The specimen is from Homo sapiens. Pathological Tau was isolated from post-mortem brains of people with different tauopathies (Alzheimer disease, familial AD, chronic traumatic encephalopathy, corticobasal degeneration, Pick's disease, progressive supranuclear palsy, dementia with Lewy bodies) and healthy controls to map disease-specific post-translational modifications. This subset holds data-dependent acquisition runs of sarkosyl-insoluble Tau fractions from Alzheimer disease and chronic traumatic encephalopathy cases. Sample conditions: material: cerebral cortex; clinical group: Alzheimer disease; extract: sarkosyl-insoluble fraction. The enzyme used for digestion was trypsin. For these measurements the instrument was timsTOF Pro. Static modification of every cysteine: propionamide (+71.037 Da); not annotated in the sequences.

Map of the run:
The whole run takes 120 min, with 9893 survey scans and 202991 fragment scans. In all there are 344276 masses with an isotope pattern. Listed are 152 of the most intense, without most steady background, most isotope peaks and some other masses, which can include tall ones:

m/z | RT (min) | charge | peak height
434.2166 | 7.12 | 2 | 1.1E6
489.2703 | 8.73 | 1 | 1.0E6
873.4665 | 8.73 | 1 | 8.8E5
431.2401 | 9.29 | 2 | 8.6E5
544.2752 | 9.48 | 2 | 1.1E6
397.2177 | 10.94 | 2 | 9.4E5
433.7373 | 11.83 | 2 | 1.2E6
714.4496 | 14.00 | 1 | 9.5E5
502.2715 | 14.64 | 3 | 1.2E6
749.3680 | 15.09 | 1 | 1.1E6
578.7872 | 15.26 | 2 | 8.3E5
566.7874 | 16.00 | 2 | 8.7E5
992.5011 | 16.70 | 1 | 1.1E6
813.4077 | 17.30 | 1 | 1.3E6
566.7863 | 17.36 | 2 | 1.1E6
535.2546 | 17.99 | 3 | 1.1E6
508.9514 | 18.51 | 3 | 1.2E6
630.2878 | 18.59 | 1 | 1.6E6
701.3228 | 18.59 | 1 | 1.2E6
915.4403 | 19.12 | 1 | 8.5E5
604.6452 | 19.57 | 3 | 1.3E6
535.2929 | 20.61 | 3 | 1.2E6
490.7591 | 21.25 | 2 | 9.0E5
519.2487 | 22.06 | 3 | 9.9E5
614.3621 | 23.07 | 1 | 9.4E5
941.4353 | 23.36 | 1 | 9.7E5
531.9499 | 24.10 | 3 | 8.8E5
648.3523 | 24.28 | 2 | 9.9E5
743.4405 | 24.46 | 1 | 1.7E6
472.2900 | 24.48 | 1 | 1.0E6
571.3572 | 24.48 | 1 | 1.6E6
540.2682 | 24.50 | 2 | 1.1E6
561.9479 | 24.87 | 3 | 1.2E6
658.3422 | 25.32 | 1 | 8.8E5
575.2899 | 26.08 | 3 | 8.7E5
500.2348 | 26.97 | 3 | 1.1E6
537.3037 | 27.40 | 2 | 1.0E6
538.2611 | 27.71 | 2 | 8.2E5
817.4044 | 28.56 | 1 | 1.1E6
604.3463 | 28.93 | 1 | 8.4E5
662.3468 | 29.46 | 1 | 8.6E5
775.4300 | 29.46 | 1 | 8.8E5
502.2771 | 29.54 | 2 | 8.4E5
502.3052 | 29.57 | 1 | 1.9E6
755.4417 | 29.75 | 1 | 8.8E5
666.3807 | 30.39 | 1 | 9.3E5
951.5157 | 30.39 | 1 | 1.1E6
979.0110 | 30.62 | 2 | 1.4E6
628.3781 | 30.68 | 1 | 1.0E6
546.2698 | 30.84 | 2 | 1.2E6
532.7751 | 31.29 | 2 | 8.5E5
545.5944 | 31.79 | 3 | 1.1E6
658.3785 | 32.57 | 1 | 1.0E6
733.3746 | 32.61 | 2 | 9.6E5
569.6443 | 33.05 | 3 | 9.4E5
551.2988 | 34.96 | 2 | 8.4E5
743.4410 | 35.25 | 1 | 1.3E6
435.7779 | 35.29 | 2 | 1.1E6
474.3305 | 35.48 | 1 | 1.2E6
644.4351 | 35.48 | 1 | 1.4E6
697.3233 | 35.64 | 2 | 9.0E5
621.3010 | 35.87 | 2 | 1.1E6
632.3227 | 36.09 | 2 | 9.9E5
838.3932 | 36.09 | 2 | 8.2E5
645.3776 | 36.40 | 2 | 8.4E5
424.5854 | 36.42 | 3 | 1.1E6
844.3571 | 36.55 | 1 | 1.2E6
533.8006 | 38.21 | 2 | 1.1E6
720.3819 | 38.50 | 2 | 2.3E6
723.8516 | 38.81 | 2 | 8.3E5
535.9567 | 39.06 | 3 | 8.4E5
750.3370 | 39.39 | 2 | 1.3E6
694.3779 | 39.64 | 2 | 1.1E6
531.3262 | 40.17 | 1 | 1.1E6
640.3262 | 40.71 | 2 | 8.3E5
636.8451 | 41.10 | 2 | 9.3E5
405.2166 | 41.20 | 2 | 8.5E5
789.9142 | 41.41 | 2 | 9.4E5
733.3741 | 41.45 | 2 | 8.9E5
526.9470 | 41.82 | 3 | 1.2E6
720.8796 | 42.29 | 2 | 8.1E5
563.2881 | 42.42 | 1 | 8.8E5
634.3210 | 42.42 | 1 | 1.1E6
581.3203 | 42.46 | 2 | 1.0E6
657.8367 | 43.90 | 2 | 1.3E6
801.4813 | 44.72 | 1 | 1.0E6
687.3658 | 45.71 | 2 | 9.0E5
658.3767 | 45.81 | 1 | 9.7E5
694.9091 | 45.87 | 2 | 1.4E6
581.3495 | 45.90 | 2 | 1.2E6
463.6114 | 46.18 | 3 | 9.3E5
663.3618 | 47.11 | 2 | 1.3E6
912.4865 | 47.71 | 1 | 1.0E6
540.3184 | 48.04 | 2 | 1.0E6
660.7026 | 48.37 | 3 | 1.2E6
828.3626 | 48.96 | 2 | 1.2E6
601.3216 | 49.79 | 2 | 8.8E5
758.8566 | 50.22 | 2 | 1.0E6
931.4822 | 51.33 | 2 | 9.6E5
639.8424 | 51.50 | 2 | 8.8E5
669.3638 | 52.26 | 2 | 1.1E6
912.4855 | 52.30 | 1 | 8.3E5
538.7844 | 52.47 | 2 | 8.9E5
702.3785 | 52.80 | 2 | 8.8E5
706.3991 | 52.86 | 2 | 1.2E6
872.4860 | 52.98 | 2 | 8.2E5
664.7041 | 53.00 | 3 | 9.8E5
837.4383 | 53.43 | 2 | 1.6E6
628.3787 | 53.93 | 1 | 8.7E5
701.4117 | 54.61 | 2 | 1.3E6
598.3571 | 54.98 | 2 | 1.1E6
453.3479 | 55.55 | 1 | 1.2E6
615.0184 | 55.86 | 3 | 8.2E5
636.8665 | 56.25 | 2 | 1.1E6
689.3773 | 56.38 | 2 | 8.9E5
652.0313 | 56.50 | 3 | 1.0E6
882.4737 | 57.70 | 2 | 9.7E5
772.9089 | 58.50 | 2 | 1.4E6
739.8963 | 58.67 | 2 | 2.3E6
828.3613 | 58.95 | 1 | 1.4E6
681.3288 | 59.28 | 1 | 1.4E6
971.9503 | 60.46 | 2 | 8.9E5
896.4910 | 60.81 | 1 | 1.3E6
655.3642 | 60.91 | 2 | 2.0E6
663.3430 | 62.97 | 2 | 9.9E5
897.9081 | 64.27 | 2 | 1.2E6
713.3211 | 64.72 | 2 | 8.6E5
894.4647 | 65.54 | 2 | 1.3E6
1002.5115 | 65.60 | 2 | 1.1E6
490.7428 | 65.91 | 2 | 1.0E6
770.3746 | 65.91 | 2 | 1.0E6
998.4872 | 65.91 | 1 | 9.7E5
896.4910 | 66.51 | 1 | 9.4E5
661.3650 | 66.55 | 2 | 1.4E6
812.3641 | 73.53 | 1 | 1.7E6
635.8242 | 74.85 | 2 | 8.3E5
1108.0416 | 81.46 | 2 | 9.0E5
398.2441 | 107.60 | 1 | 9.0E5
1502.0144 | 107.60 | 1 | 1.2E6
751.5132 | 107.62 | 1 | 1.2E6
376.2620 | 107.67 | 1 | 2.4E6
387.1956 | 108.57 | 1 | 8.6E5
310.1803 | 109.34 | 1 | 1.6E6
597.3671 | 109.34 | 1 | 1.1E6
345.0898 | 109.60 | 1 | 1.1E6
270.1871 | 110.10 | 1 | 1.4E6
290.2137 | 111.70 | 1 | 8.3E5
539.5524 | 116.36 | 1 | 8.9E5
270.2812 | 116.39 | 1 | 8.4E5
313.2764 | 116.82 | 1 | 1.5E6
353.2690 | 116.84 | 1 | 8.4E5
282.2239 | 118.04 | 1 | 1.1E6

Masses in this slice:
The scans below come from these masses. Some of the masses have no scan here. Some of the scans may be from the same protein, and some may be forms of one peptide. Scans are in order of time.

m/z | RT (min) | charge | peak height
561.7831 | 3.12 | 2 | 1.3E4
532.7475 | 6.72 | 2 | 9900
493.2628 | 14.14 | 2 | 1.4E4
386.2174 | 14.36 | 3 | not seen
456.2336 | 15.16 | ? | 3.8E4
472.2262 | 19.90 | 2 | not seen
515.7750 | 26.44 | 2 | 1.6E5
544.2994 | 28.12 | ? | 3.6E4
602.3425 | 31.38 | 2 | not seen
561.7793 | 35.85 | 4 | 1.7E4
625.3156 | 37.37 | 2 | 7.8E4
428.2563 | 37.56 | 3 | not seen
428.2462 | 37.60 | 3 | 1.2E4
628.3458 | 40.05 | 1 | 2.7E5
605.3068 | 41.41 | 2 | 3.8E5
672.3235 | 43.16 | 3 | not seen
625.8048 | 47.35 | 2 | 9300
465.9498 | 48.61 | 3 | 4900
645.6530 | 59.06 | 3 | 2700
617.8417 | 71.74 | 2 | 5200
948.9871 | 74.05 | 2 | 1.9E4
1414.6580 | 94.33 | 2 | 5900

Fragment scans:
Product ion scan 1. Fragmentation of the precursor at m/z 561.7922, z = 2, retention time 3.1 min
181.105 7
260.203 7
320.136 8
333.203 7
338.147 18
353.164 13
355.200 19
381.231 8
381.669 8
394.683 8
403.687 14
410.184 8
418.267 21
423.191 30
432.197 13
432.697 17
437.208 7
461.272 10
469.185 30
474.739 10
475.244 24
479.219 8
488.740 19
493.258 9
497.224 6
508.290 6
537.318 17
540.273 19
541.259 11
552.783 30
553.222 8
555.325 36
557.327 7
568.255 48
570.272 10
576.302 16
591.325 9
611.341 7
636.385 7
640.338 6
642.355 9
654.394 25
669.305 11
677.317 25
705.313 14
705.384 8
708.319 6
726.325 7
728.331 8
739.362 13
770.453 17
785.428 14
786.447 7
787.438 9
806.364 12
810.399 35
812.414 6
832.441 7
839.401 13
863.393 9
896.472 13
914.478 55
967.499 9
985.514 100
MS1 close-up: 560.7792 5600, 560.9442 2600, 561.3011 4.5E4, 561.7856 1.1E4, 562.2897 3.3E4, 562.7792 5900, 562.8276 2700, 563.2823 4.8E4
Rank 1: HAEMVHTGLK
Assignment confidence: very strong, 99%
Not ruled out: n/a
From: Adenylyl cyclase-associated protein 1 (CAP1, Q01518)
Fragment assignments: a(2)+ = 181.105, b(3)-H2O+ = 320.136, b(3)+ = 338.147, b(6)++ = 353.164, b(7)-H2O++ = 394.683, b(7)++ = 403.687, y(4)+ = 418.267, b(8)-H2O++ = 423.191, b(8)++ = 432.197, b(4)+ = 469.185, b(9)++ = 488.740, y(9)++ = 493.258, y(5)-H2O+ = 537.318, precursor-H2O++ = 552.783, y(5)+ = 555.325, b(5)+ = 568.255, y(6)-H2O+ = 636.385, y(6)+ = 654.394, a(6)+ = 677.317, b(6)+ = 705.313, y(7)+ = 785.428, b(7)+ = 806.364, b(8)+ = 863.393, y(8)-H2O+ = 896.472, y(8)+ = 914.478, y(9)-H2O+ = 967.499, y(9)+ = 985.514

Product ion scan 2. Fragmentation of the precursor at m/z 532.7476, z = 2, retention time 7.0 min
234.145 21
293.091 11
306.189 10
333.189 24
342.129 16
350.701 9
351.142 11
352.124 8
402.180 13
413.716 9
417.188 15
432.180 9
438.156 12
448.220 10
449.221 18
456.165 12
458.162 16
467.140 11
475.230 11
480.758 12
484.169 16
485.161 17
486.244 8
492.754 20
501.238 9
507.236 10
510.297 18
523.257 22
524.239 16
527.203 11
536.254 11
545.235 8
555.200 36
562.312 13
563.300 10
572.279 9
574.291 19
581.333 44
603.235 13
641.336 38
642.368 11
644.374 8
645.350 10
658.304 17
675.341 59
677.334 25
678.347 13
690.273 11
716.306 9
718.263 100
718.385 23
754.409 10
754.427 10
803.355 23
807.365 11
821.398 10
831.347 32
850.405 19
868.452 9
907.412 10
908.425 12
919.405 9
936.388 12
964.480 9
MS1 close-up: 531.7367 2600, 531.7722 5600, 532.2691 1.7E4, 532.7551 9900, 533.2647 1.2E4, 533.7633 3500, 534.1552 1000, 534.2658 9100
Rank 1: DGCHAYLSK
Assignment confidence: very strong, 99%
Not ruled out: n/a
From: Adenylyl cyclase-associated protein 1 (CAP1, Q01518)
Fragment assignments: y(2)+ = 234.145, a(4)+ = 456.165, y(8)++ = 475.230, b(4)+ = 484.169, y(4)+ = 510.297, precursor-NH3++ = 524.239, a(5)+ = 527.203, b(5)+ = 555.200, y(5)+ = 581.333, a(6)+ = 690.273, b(6)+ = 718.263, y(6)+ = 718.385, a(7)+ = 803.355, b(7)+ = 831.347

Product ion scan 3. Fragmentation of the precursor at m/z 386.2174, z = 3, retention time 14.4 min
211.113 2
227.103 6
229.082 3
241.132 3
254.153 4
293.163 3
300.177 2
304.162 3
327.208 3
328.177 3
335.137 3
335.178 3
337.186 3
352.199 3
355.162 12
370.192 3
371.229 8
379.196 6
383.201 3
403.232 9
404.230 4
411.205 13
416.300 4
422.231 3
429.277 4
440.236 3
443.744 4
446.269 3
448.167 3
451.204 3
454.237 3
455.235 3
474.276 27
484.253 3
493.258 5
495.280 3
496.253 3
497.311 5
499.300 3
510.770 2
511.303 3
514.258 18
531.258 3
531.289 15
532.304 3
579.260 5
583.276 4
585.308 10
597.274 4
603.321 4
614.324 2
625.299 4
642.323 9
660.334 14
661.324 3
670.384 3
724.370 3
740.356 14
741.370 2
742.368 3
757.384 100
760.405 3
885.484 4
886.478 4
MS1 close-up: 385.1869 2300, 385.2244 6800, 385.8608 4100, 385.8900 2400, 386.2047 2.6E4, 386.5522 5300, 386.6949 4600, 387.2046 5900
Rank 1: TGLKPEQVER
Assignment confidence: very strong, 99%
Not ruled out: n/a
From: Aspartate aminotransferase, mitochondrial (GOT2, P00505)
Fragment assignments: internal PE = 227.103, b(3)-H2O+ = 254.153, y(2)+ = 304.162, internal PEQ = 355.162, y(6)-H2O++ = 370.192, y(6)++ = 379.196, y(3)+ = 403.232, b(5)+ = 497.311, y(4)-NH3+ = 514.258, y(4)+ = 531.289, internal PEQVE = 583.276, y(5)-H2O+ = 642.323, y(5)+ = 660.334, y(6)-NH3+ = 740.356, y(6)+ = 757.384, y(7)+ = 885.484

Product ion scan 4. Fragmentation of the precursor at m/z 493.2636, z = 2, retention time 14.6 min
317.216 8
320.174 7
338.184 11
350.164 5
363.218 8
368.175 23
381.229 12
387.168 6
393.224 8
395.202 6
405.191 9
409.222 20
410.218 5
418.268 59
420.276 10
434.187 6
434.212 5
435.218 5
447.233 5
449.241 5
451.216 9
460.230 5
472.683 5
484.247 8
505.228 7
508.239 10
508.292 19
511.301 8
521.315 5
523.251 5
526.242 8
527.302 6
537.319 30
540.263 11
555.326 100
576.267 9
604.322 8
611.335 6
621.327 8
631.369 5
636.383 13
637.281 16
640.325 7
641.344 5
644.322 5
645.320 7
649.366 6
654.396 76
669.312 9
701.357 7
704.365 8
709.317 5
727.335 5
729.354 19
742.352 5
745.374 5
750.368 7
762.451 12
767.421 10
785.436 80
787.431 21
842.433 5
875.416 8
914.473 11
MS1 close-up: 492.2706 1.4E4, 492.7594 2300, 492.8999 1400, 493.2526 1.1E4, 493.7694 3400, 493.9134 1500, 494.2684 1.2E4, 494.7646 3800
Against scan 1, the neutral mass is about 137.06 Da lighter. Shared peaks include scan 1's y(4)+, y(5)+, y(6)+, y(7)+ and y(8)+. Moved by the same mass: scan 1's b(7)+ to 669.312 (b(6)+ here).
Rank 1: AEMVHTGLK
Assignment confidence: very strong, 99%
Not ruled out: n/a
From: Adenylyl cyclase-associated protein 1 (CAP1, Q01518)
Fragment assignments: y(3)+ = 317.216, internal VHT-H2O = 320.174, internal VHT = 338.184, internal MVH = 368.175, y(7)++ = 393.224, internal VHTG = 395.202, internal HTGL = 409.222, y(4)+ = 418.268, precursor-H2O++ = 484.247, y(5)-H2O+ = 537.319, y(5)+ = 555.326, y(6)-H2O+ = 636.383, y(6)+ = 654.396, b(6)+ = 669.312, y(7)-H2O+ = 767.421, y(7)+ = 785.436, y(8)+ = 914.473

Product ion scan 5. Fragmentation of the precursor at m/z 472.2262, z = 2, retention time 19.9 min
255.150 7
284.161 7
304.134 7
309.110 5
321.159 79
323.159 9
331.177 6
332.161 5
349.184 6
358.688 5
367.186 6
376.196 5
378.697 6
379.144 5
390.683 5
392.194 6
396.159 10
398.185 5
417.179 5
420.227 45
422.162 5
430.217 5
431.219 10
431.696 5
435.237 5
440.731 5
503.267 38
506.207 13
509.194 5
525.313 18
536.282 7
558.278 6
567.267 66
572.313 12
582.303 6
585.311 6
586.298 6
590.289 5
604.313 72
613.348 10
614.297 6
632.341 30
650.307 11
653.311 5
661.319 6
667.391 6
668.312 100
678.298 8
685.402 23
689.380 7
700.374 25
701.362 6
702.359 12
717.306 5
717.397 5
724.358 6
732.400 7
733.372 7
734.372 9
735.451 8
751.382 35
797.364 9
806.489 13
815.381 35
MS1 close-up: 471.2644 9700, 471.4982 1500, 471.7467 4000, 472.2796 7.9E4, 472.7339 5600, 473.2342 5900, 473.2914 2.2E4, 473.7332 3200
Rank 1: GAFTM(ox)VCK
Assignment confidence: very strong, 99%
Not ruled out: n/a
From: Aspartate aminotransferase, mitochondrial (GOT2, P00505)
Fragment assignments: y(2)-NH3+ = 304.134, y(2)+ = 321.159, internal FTM(ox) = 396.159, y(3)+ = 420.227, y(4)-CH4SO+ = 503.267, b(5)-H2O+ = 506.207, y(4)+ = 567.267, y(5)-CH4SO+ = 604.313, y(5)-H2O+ = 650.307, y(5)+ = 668.312, y(6)-CH4SO+ = 751.382, y(6)-H2O+ = 797.364, y(6)+ = 815.381

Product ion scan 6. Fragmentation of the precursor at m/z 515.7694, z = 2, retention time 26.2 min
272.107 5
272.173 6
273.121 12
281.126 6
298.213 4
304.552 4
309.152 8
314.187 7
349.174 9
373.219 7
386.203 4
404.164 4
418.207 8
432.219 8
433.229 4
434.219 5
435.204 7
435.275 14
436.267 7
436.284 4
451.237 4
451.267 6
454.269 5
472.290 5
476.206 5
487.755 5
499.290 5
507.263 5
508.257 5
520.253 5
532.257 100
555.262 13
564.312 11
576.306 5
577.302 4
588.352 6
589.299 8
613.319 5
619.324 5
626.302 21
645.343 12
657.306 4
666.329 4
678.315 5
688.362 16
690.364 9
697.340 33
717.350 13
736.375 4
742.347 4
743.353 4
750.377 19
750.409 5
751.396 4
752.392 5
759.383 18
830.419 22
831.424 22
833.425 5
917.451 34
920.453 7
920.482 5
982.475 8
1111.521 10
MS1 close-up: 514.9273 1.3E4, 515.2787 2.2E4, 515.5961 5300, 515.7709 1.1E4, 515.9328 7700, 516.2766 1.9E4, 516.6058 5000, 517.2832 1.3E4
Rank 1: ISANLPCNK
Assignment confidence: very strong, 99%
Not ruled out: n/a
From: Receptor-type tyrosine-protein phosphatase S (PTPRS, Q13332) (or a close relative)
Fragment assignments: internal SAN = 273.121, b(4)+ = 386.203, y(3)+ = 435.204, b(5)+ = 499.290, precursor-NH3++ = 507.263, y(4)+ = 532.257, y(5)+ = 645.343, y(6)-NH3+ = 742.347, y(6)+ = 759.383, y(7)+ = 830.419, y(7)+ iso1 = 831.424, y(8)+ = 917.451

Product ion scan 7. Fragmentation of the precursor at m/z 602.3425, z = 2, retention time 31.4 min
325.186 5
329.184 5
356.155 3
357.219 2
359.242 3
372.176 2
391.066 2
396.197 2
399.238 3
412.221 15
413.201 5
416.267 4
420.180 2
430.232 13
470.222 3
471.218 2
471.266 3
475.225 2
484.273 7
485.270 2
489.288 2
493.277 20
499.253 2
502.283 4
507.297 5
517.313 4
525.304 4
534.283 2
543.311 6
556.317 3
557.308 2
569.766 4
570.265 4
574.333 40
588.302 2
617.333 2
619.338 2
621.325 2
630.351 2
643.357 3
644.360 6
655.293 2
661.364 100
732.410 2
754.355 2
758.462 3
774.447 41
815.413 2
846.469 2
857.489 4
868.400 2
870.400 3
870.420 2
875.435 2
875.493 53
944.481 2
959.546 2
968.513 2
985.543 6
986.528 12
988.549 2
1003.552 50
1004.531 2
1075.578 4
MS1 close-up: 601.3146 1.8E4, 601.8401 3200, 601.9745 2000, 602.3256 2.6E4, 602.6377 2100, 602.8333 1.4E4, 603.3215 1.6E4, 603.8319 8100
Rank 1: TVQTISGTGALR
Assignment confidence: very strong, 99%
Not ruled out: n/a
From: Aspartate aminotransferase, mitochondrial (GOT2, P00505)
Fragment assignments: b(3)+ = 329.184, y(3)+ = 359.242, y(4)-NH3+ = 399.238, b(4)-H2O+ = 412.221, b(4)-NH3+ = 413.201, y(4)+ = 416.267, b(4)+ = 430.232, y(10)-H2O++ = 493.277, y(10)++ = 502.283, y(5)+ = 517.313, b(5)-H2O+ = 525.304, b(5)+ = 543.311, y(6)-H2O+ = 556.317, y(6)-NH3+ = 557.308, y(6)+ = 574.333, b(6)+ = 630.351, y(7)-H2O+ = 643.357, y(7)+ = 661.364, y(8)+ = 774.447, y(9)-H2O+ = 857.489, y(9)+ = 875.493, y(10)-H2O+ = 985.543, y(10)-NH3+ = 986.528, y(10)+ = 1003.552

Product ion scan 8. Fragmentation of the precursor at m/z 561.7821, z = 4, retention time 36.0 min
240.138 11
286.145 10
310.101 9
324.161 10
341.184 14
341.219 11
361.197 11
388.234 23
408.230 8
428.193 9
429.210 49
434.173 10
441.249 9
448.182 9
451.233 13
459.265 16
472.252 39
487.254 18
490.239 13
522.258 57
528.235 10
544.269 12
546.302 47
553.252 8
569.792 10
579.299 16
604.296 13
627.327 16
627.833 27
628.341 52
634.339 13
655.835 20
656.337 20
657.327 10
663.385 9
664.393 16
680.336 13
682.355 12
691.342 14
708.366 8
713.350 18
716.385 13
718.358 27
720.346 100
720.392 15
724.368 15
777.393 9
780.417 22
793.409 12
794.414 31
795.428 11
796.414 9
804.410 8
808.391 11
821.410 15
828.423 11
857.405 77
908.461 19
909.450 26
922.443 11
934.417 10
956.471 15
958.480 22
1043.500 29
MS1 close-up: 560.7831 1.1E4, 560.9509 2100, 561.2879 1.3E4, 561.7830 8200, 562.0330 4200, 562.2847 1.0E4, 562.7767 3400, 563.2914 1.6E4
Rank 1: TKEQFGQDGPISVHCSAGVGR
Assignment confidence: very strong, 99%
Not ruled out: n/a
From: Receptor-type tyrosine-protein phosphatase S (PTPRS, Q13332) (or a close relative)
Fragment assignments: b(3)-H2O+ = 341.184, y(4)+ = 388.234, y(8)++ = 429.210, internal FGQD = 448.182, y(5)+ = 459.265, b(4)+ = 487.254, y(10)++ = 522.258, y(6)+ = 546.302, y(11)-H2O++ = 569.792, y(12)++ = 627.327, y(13)++ = 655.835, y(13)++ iso1 = 656.337, b(6)+ = 691.342, y(14)++ = 713.350, y(7)+ = 720.346, y(15)++ = 777.393, y(8)+ = 857.405, b(8)+ = 934.417, y(9)+ = 956.471, y(10)+ = 1043.500

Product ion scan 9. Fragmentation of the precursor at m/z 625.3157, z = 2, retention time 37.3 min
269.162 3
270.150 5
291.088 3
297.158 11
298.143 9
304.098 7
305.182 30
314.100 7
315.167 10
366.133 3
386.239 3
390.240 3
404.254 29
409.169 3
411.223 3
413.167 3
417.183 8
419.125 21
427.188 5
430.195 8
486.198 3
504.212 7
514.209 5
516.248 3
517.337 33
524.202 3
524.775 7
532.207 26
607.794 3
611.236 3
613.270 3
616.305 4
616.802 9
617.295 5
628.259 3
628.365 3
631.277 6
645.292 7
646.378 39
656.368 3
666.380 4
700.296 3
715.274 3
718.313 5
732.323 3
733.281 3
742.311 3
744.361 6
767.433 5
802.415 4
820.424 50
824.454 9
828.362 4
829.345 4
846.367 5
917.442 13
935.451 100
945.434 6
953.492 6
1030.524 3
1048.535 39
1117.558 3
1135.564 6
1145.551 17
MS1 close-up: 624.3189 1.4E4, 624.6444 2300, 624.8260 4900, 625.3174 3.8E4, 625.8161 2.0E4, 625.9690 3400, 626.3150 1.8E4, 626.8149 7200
Rank 1: NSLDCEIVSAK
Assignment confidence: very strong, 99%
Not ruled out: n/a
From: Adenylyl cyclase-associated protein 1 (CAP1, Q01518)
Fragment assignments: b(3)-H2O+ = 297.158, b(3)-NH3+ = 298.143, internal CE = 304.098, y(3)+ = 305.182, b(3)+ = 315.167, y(4)-H2O+ = 386.239, y(4)+ = 404.254, b(4)-NH3+ = 413.167, internal CEI = 417.183, internal DCE = 419.125, b(4)+ = 430.195, internal CEIV = 516.248, y(5)+ = 517.337, y(9)++ = 524.775, internal LDCE = 532.207, precursor-H2O++ = 616.305, precursor-NH3++ = 616.802, y(6)-H2O+ = 628.365, y(6)+ = 646.378, b(6)-H2O+ = 715.274, b(6)+ = 733.281, y(7)-H2O+ = 802.415, y(7)+ = 820.424, b(7)-H2O+ = 828.362, b(7)-NH3+ = 829.345, b(7)+ = 846.367, y(8)-H2O+ = 917.442, y(8)+ = 935.451, b(8)+ = 945.434, y(9)-H2O+ = 1030.524, y(9)+ = 1048.535, y(10)-H2O+ = 1117.558, y(10)+ = 1135.564

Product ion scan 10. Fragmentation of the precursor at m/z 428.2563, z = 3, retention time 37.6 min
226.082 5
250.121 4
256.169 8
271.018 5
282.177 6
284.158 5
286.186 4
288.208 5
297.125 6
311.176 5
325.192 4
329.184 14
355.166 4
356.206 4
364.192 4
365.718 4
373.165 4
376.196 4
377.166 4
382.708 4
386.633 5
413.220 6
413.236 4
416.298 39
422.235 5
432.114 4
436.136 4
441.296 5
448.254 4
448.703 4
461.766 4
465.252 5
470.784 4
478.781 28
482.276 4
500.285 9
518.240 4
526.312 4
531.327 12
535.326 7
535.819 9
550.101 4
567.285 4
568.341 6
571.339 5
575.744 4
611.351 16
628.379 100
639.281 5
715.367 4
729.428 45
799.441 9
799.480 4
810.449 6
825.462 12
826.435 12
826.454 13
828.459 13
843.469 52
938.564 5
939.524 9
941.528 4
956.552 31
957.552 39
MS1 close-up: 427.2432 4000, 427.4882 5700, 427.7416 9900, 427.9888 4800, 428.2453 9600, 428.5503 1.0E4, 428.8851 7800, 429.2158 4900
Rank 1: AAAILNTPDLRK
Assignment confidence: very strong, 99%
Not ruled out: n/a
From: Aspartate aminotransferase, mitochondrial (GOT2, P00505)
Fragment assignments: internal AAI = 256.169, y(2)-NH3+ = 286.186, internal LNT = 329.184, y(7)-H2O++ = 413.236, y(3)+ = 416.298, y(7)++ = 422.235, y(8)++ = 478.781, internal PDLR = 482.276, y(9)-H2O++ = 526.312, y(4)+ = 531.327, y(9)++ = 535.326, y(5)-NH3+ = 611.351, y(5)+ = 628.379, y(6)+ = 729.428, y(7)-H2O+ = 825.462, y(7)+ = 843.469, y(8)-NH3+ = 939.524, y(8)+ = 956.552

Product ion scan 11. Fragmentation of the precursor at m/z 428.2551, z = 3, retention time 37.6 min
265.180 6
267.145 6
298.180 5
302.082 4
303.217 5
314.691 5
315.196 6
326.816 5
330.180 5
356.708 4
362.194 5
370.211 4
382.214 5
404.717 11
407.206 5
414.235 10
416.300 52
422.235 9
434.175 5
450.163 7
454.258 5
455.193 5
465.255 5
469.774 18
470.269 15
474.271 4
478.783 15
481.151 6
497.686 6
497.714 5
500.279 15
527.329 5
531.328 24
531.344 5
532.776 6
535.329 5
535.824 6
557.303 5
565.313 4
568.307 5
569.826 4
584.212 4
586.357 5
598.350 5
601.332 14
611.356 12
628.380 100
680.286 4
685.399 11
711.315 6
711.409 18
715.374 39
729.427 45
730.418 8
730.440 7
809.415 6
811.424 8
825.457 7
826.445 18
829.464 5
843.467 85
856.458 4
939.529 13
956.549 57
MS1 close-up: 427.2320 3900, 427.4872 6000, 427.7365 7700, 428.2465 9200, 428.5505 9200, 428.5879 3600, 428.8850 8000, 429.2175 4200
The same precursor as scan 10 and at about the same time. Recurring here: scan 10's y(4)+, y(5)+, y(6)+, y(7)+, y(7)++, y(8)+, y(8)++ and y(9)++.
Rank 1: AAAILNTPDLRK
Assignment confidence: very strong, 99%
Not ruled out: n/a
From: Aspartate aminotransferase, mitochondrial (GOT2, P00505)
Fragment assignments: y(2)+ = 303.217, y(5)++ = 314.691, y(6)-NH3++ = 356.708, y(3)+ = 416.300, y(7)++ = 422.235, y(8)-H2O++ = 469.774, y(8)-NH3++ = 470.269, y(8)++ = 478.783, y(4)+ = 531.328, y(9)++ = 535.329, y(5)-NH3+ = 611.356, y(5)+ = 628.380, y(6)-H2O+ = 711.409, y(6)+ = 729.427, y(7)-H2O+ = 825.457, y(7)-NH3+ = 826.445, y(7)+ = 843.467, y(8)-NH3+ = 939.529, y(8)+ = 956.549

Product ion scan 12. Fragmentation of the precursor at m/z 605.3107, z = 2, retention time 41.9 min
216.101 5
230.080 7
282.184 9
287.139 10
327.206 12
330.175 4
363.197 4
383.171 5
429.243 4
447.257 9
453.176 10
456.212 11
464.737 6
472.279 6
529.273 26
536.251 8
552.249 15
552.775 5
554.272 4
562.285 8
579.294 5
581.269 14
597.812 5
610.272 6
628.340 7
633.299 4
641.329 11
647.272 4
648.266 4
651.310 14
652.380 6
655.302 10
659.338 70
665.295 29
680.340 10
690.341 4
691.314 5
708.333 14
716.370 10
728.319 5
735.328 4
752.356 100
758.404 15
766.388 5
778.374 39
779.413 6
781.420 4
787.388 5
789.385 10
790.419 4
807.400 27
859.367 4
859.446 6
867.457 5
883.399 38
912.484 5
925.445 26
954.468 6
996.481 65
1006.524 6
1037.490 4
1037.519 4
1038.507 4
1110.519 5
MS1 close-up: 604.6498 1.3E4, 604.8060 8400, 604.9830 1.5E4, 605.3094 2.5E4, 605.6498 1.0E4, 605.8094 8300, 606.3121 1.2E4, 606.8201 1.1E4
Rank 1: VNIMPYESTR
Assignment confidence: strong, 90%
Not ruled out: n/a
From: Receptor-type tyrosine-protein phosphatase S (PTPRS, Q13332) (or a close relative)
Fragment assignments: b(3)+ = 327.206, y(3)+ = 363.197, y(5)+ = 655.302, y(6)-NH3+ = 735.328, y(6)+ = 752.356, y(7)+ = 883.399, y(8)+ = 996.481, y(9)+ = 1110.519

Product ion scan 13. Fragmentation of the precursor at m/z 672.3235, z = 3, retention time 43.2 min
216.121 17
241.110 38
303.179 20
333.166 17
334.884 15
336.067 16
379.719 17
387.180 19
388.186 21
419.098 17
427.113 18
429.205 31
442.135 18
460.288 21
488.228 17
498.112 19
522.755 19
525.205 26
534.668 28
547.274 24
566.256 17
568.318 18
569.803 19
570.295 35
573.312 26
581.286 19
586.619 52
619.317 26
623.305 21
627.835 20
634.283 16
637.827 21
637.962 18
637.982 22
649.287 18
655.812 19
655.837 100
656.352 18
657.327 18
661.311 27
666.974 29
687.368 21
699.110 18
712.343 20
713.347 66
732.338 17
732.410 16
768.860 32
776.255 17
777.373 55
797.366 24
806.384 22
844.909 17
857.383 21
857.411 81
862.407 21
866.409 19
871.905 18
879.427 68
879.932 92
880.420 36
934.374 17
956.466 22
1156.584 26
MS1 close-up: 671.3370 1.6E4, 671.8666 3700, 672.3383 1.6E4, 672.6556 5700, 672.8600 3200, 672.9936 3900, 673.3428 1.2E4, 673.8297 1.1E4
Relative to scan 8, this peptide measures about 229.15 Da lighter. The peaks in common include scan 8's y(8)+, y(8)++, y(9)+, y(13)++ and y(14)++.
Rank 1: EQFGQDGPISVHCSAGVGR
Assignment confidence: strong, 90%
Not ruled out: n/a
From: Receptor-type tyrosine-protein phosphatase S (PTPRS, Q13332) (or a close relative)
Fragment assignments: y(8)++ = 429.205, y(11)-H2O++ = 569.803, y(11)-NH3++ = 570.295, y(17)+++ = 586.619, y(13)++ = 655.837, y(14)++ = 713.347, y(15)-NH3++ = 768.860, y(15)++ = 777.373, y(16)-NH3++ = 797.366, y(8)+ = 857.411, y(17)++ = 879.427, y(17)++ iso1 = 879.932, y(9)+ = 956.466, y(11)+ = 1156.584

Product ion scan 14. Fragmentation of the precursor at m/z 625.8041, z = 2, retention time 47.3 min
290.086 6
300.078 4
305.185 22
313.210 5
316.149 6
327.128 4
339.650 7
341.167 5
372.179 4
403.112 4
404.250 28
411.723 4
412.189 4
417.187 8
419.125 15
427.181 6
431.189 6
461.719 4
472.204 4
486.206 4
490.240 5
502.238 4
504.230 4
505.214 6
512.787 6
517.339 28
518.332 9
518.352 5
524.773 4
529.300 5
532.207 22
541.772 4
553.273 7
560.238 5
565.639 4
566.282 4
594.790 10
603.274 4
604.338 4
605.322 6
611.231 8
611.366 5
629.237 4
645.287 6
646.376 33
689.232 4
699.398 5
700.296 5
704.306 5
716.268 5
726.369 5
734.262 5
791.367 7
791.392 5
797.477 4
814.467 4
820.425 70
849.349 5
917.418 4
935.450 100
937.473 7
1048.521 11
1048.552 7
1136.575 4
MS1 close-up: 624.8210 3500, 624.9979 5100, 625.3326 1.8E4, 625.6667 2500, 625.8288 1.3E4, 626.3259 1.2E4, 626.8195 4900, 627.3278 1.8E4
Against scan 9, the neutral mass is about 0.98 Da heavier. Shared peaks include that scan's y(3)+, y(4)+, y(5)+, y(6)+, y(7)+, y(8)+, y(9)+ and y(9)++. Shifted by that mass: scan 9's b(3)+ to 316.149, b(6)+ to 734.262.
Rank 1: N(deam)SLDCEIVSAK
Assignment confidence: very strong, 98%
Not ruled out: n/a
From: Adenylyl cyclase-associated protein 1 (CAP1, Q01518)
Fragment assignments: y(3)+ = 305.185, b(3)+ = 316.149, y(4)+ = 404.250, internal DCE = 419.125, y(5)+ = 517.339, y(9)++ = 524.773, internal LDCE = 532.207, y(6)+ = 646.376, b(6)-H2O+ = 716.268, b(6)+ = 734.262, y(7)+ = 820.425, y(8)+ = 935.450, y(9)+ = 1048.521

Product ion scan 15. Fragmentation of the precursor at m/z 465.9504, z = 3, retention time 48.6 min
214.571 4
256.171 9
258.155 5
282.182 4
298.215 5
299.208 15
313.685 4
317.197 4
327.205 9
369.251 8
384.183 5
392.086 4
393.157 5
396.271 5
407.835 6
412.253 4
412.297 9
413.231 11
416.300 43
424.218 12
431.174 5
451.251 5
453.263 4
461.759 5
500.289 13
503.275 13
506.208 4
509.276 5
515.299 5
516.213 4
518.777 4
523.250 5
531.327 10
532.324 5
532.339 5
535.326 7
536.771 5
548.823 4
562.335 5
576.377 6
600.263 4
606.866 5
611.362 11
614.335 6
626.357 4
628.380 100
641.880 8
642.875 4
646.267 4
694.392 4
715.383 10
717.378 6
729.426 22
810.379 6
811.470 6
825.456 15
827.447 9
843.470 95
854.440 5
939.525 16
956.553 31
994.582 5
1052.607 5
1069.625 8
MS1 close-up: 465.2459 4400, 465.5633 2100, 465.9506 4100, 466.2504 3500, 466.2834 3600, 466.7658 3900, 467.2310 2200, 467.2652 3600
Against scan 10, the neutral mass is about 113.08 Da heavier. Recurring here: that scan's y(3)+, y(4)+, y(5)+, y(6)+, y(7)+, y(8)+ and y(9)++.
Rank 1: IAAAILNTPDLRK
Assignment confidence: very strong, 99%
Not ruled out: n/a
From: Aspartate aminotransferase, mitochondrial (GOT2, P00505)
Fragment assignments: internal AIL = 298.215, a(4)+ = 299.208, b(4)+ = 327.205, internal AAIL = 369.251, y(7)-H2O++ = 413.231, y(3)+ = 416.300, y(4)+ = 531.327, y(9)++ = 535.326, y(10)-NH3++ = 562.335, y(5)-NH3+ = 611.362, y(5)+ = 628.380, y(12)++ = 641.880, y(6)+ = 729.426, y(7)-H2O+ = 825.456, y(7)+ = 843.470, y(8)-NH3+ = 939.525, y(8)+ = 956.553, y(9)-NH3+ = 1052.607, y(9)+ = 1069.625

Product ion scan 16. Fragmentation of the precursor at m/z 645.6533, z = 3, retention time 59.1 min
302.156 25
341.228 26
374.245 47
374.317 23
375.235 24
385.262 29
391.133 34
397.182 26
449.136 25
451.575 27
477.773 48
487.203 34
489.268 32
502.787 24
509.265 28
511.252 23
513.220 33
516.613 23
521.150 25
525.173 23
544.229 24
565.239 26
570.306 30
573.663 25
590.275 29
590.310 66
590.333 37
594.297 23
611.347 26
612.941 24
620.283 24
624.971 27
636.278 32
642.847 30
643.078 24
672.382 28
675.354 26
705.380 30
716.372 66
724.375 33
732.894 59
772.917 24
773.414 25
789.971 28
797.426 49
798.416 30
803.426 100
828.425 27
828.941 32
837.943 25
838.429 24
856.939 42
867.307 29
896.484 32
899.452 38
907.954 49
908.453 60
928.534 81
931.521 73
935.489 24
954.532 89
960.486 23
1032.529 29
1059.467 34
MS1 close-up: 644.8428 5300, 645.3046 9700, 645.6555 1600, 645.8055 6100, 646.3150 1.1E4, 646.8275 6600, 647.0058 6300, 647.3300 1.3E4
Rank 1: CSELEEELKNVTN(deam)NLK
Assignment confidence: moderate, 80%
Not ruled out: CSELEEELKNVTNN(deam)LK [very weak, 10%]
From: Tropomyosin alpha-3 chain (TPM3, P06753)
Fragment assignments (best match): y(3)+ = 374.245, b(3)+ = 391.133, y(4)+ = 489.268, y(5)+ = 590.310, y(11)-H2O++ = 642.847, y(12)++ = 716.372, y(13)++ = 772.917, y(13)++ iso1 = 773.414, y(7)+ = 803.426, y(14)-H2O++ = 828.425, y(8)+ = 931.521

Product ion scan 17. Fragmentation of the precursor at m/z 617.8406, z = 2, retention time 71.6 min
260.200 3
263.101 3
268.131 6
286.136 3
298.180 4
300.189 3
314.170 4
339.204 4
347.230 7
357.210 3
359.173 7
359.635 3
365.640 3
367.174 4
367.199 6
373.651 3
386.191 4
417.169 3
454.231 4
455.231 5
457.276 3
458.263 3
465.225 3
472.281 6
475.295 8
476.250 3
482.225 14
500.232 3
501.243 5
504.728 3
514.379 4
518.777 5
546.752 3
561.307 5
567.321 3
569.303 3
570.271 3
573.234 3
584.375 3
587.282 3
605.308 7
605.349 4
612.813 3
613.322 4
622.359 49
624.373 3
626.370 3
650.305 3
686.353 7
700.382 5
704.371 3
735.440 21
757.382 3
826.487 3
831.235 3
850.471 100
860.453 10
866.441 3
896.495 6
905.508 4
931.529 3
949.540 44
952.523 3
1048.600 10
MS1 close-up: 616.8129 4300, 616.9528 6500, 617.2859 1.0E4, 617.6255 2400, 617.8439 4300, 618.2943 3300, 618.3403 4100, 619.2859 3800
Rank 1: EGVVDIFQTVK
Assignment confidence: very strong, 99%
Not ruled out: n/a
From: Receptor-type tyrosine-protein phosphatase S (PTPRS, Q13332) (or a close relative)
Fragment assignments: b(3)-H2O+ = 268.131, b(3)+ = 286.136, internal VVD = 314.170, y(3)+ = 347.230, b(4)-H2O+ = 367.199, y(4)-H2O+ = 457.276, y(4)-NH3+ = 458.263, y(4)+ = 475.295, internal FQTV = 476.250, b(5)-H2O+ = 482.225, b(5)+ = 500.232, b(6)+ = 613.322, y(5)+ = 622.359, y(6)+ = 735.440, y(7)+ = 850.471, y(8)-H2O+ = 931.529, y(8)+ = 949.540, y(9)+ = 1048.600

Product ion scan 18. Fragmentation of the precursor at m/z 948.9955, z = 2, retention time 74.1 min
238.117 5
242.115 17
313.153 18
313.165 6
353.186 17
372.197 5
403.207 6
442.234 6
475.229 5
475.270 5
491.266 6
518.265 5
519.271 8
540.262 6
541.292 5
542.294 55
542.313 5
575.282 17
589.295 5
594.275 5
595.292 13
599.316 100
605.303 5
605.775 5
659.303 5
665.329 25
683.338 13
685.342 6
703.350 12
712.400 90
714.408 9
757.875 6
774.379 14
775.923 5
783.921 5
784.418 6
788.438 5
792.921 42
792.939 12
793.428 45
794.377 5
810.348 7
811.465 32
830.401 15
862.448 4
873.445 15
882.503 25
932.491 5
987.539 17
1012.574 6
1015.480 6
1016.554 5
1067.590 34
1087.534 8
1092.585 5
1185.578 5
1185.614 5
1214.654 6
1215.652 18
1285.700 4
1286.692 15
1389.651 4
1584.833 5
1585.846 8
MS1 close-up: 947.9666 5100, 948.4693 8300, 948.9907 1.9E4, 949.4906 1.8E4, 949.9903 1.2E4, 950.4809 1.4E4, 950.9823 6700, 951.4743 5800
Rank 1: (ac)-AGAAPTTAFGQAVIGPPGSGK
Assignment confidence: very strong, 99%
Not ruled out: n/a
From: GPN-loop GTPase 2 (GPN2, Q9H9Y4)
Fragment assignments: b(3)+ = 242.115, b(4)+ = 313.153, internal PTTAF = 518.265, y(6)+ = 542.294, internal PTTAFG = 575.282, y(7)+ = 599.316, b(8)-H2O+ = 665.329, b(8)+ = 683.338, y(8)+ = 712.400, y(17)-H2O++ = 783.921, y(17)-NH3++ = 784.418, y(17)++ = 792.921, y(17)++ iso1 = 793.428, y(9)+ = 811.465, b(9)+ = 830.401, y(10)+ = 882.503, b(11)+ = 1015.480, y(12)+ = 1067.590, b(13)+ = 1185.578, y(13)+ = 1214.654, y(14)+ = 1285.700, y(17)+ = 1584.833, y(17)+ iso1 = 1585.846

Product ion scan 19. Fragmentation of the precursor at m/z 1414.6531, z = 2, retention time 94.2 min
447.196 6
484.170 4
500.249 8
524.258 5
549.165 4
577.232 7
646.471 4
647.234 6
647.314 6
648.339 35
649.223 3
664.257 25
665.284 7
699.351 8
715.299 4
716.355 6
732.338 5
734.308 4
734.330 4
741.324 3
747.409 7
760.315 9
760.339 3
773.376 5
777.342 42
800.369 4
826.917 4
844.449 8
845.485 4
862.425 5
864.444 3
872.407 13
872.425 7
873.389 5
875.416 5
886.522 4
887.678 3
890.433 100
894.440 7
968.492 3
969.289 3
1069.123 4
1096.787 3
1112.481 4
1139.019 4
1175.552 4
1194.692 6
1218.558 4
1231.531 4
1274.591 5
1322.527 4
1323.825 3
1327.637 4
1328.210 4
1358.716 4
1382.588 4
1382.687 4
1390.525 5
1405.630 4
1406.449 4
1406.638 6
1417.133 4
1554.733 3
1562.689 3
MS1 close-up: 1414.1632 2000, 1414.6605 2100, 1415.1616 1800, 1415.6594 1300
Rank 1: SSEM(ox)NVLIPTEGGDFN(deam)EFPVPEQFK
Assignment confidence: moderate, 80%
Not ruled out: other [very weak, 20%]
From: Adenylyl cyclase-associated protein 1 (CAP1, Q01518), if the peptide is right
Fragment assignments: b(6)-NH3+ = 647.234, y(5)+ = 648.339, b(6)+ = 664.257, y(6)+ = 747.409, b(7)-NH3+ = 760.315, b(7)+ = 777.342, y(7)+ = 844.449, b(8)-H2O+ = 872.425, b(8)-NH3+ = 873.389, b(8)+ = 890.433, y(10)-NH3+ = 1218.558, b(12)+ = 1274.591, y(23)++ = 1327.637, y(11)+ = 1382.687, precursor-H2O++ = 1405.630, y(13)+ = 1554.733

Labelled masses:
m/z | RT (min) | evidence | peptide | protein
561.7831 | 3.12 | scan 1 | HAEMVHTGLK | CAP1
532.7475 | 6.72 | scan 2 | DGCHAYLSK | CAP1
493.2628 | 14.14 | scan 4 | AEMVHTGLK | CAP1
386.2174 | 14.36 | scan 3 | TGLKPEQVER | GOT2
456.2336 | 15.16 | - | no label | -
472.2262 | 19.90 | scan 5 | GAFTM(ox)VCK | GOT2
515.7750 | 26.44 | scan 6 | ISANLPCNK | PTPRS (or a close relative)
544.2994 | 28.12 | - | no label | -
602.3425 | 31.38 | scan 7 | TVQTISGTGALR | GOT2
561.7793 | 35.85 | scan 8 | TKEQFGQDGPISVHCSAGVGR | PTPRS (or a close relative)
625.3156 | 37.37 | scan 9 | NSLDCEIVSAK | CAP1
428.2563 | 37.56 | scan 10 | AAAILNTPDLRK | GOT2
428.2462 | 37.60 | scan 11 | AAAILNTPDLRK | GOT2
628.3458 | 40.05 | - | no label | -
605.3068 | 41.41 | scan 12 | VNIMPYESTR | PTPRS (or a close relative)
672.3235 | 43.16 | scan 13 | EQFGQDGPISVHCSAGVGR | PTPRS (or a close relative)
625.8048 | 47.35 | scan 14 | N(deam)SLDCEIVSAK | CAP1
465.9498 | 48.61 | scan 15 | IAAAILNTPDLRK | GOT2
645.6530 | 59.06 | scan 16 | CSELEEELKNVTN(deam)NLK (site uncertain) | TPM3
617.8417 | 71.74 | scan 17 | EGVVDIFQTVK | PTPRS (or a close relative)
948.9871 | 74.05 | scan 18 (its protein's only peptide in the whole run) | (ac)-AGAAPTTAFGQAVIGPPGSGK | GPN2 (rests on one peptide)
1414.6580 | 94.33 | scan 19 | SSEM(ox)NVLIPTEGGDFN(deam)EFPVPEQFK (uncertain) | CAP1, if the peptide is right

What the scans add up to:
- Scans 1, 2, 4, 9 and 14: 4 peptides of Adenylyl cyclase-associated protein 1 (CAP1, Q01518). These scans cover residues 72-81 and 414-433 of its 475 residues. Scan 19 may belong here too.
- Scans 3, 5, 7, 10, 11 and 15: 5 peptides of Aspartate aminotransferase, mitochondrial (GOT2, P00505). These scans cover residues 128-139, 289-296, 326-338 and 384-393 of its 430 residues.
- Scans 6, 8, 12, 13 and 17: 5 peptides of Receptor-type tyrosine-protein phosphatase S (PTPRS, Q13332). These scans cover residues 1698-1706, 1712-1721, 1866-1886 and 1903-1913 of its 1948 residues. Each could also come from a close relative.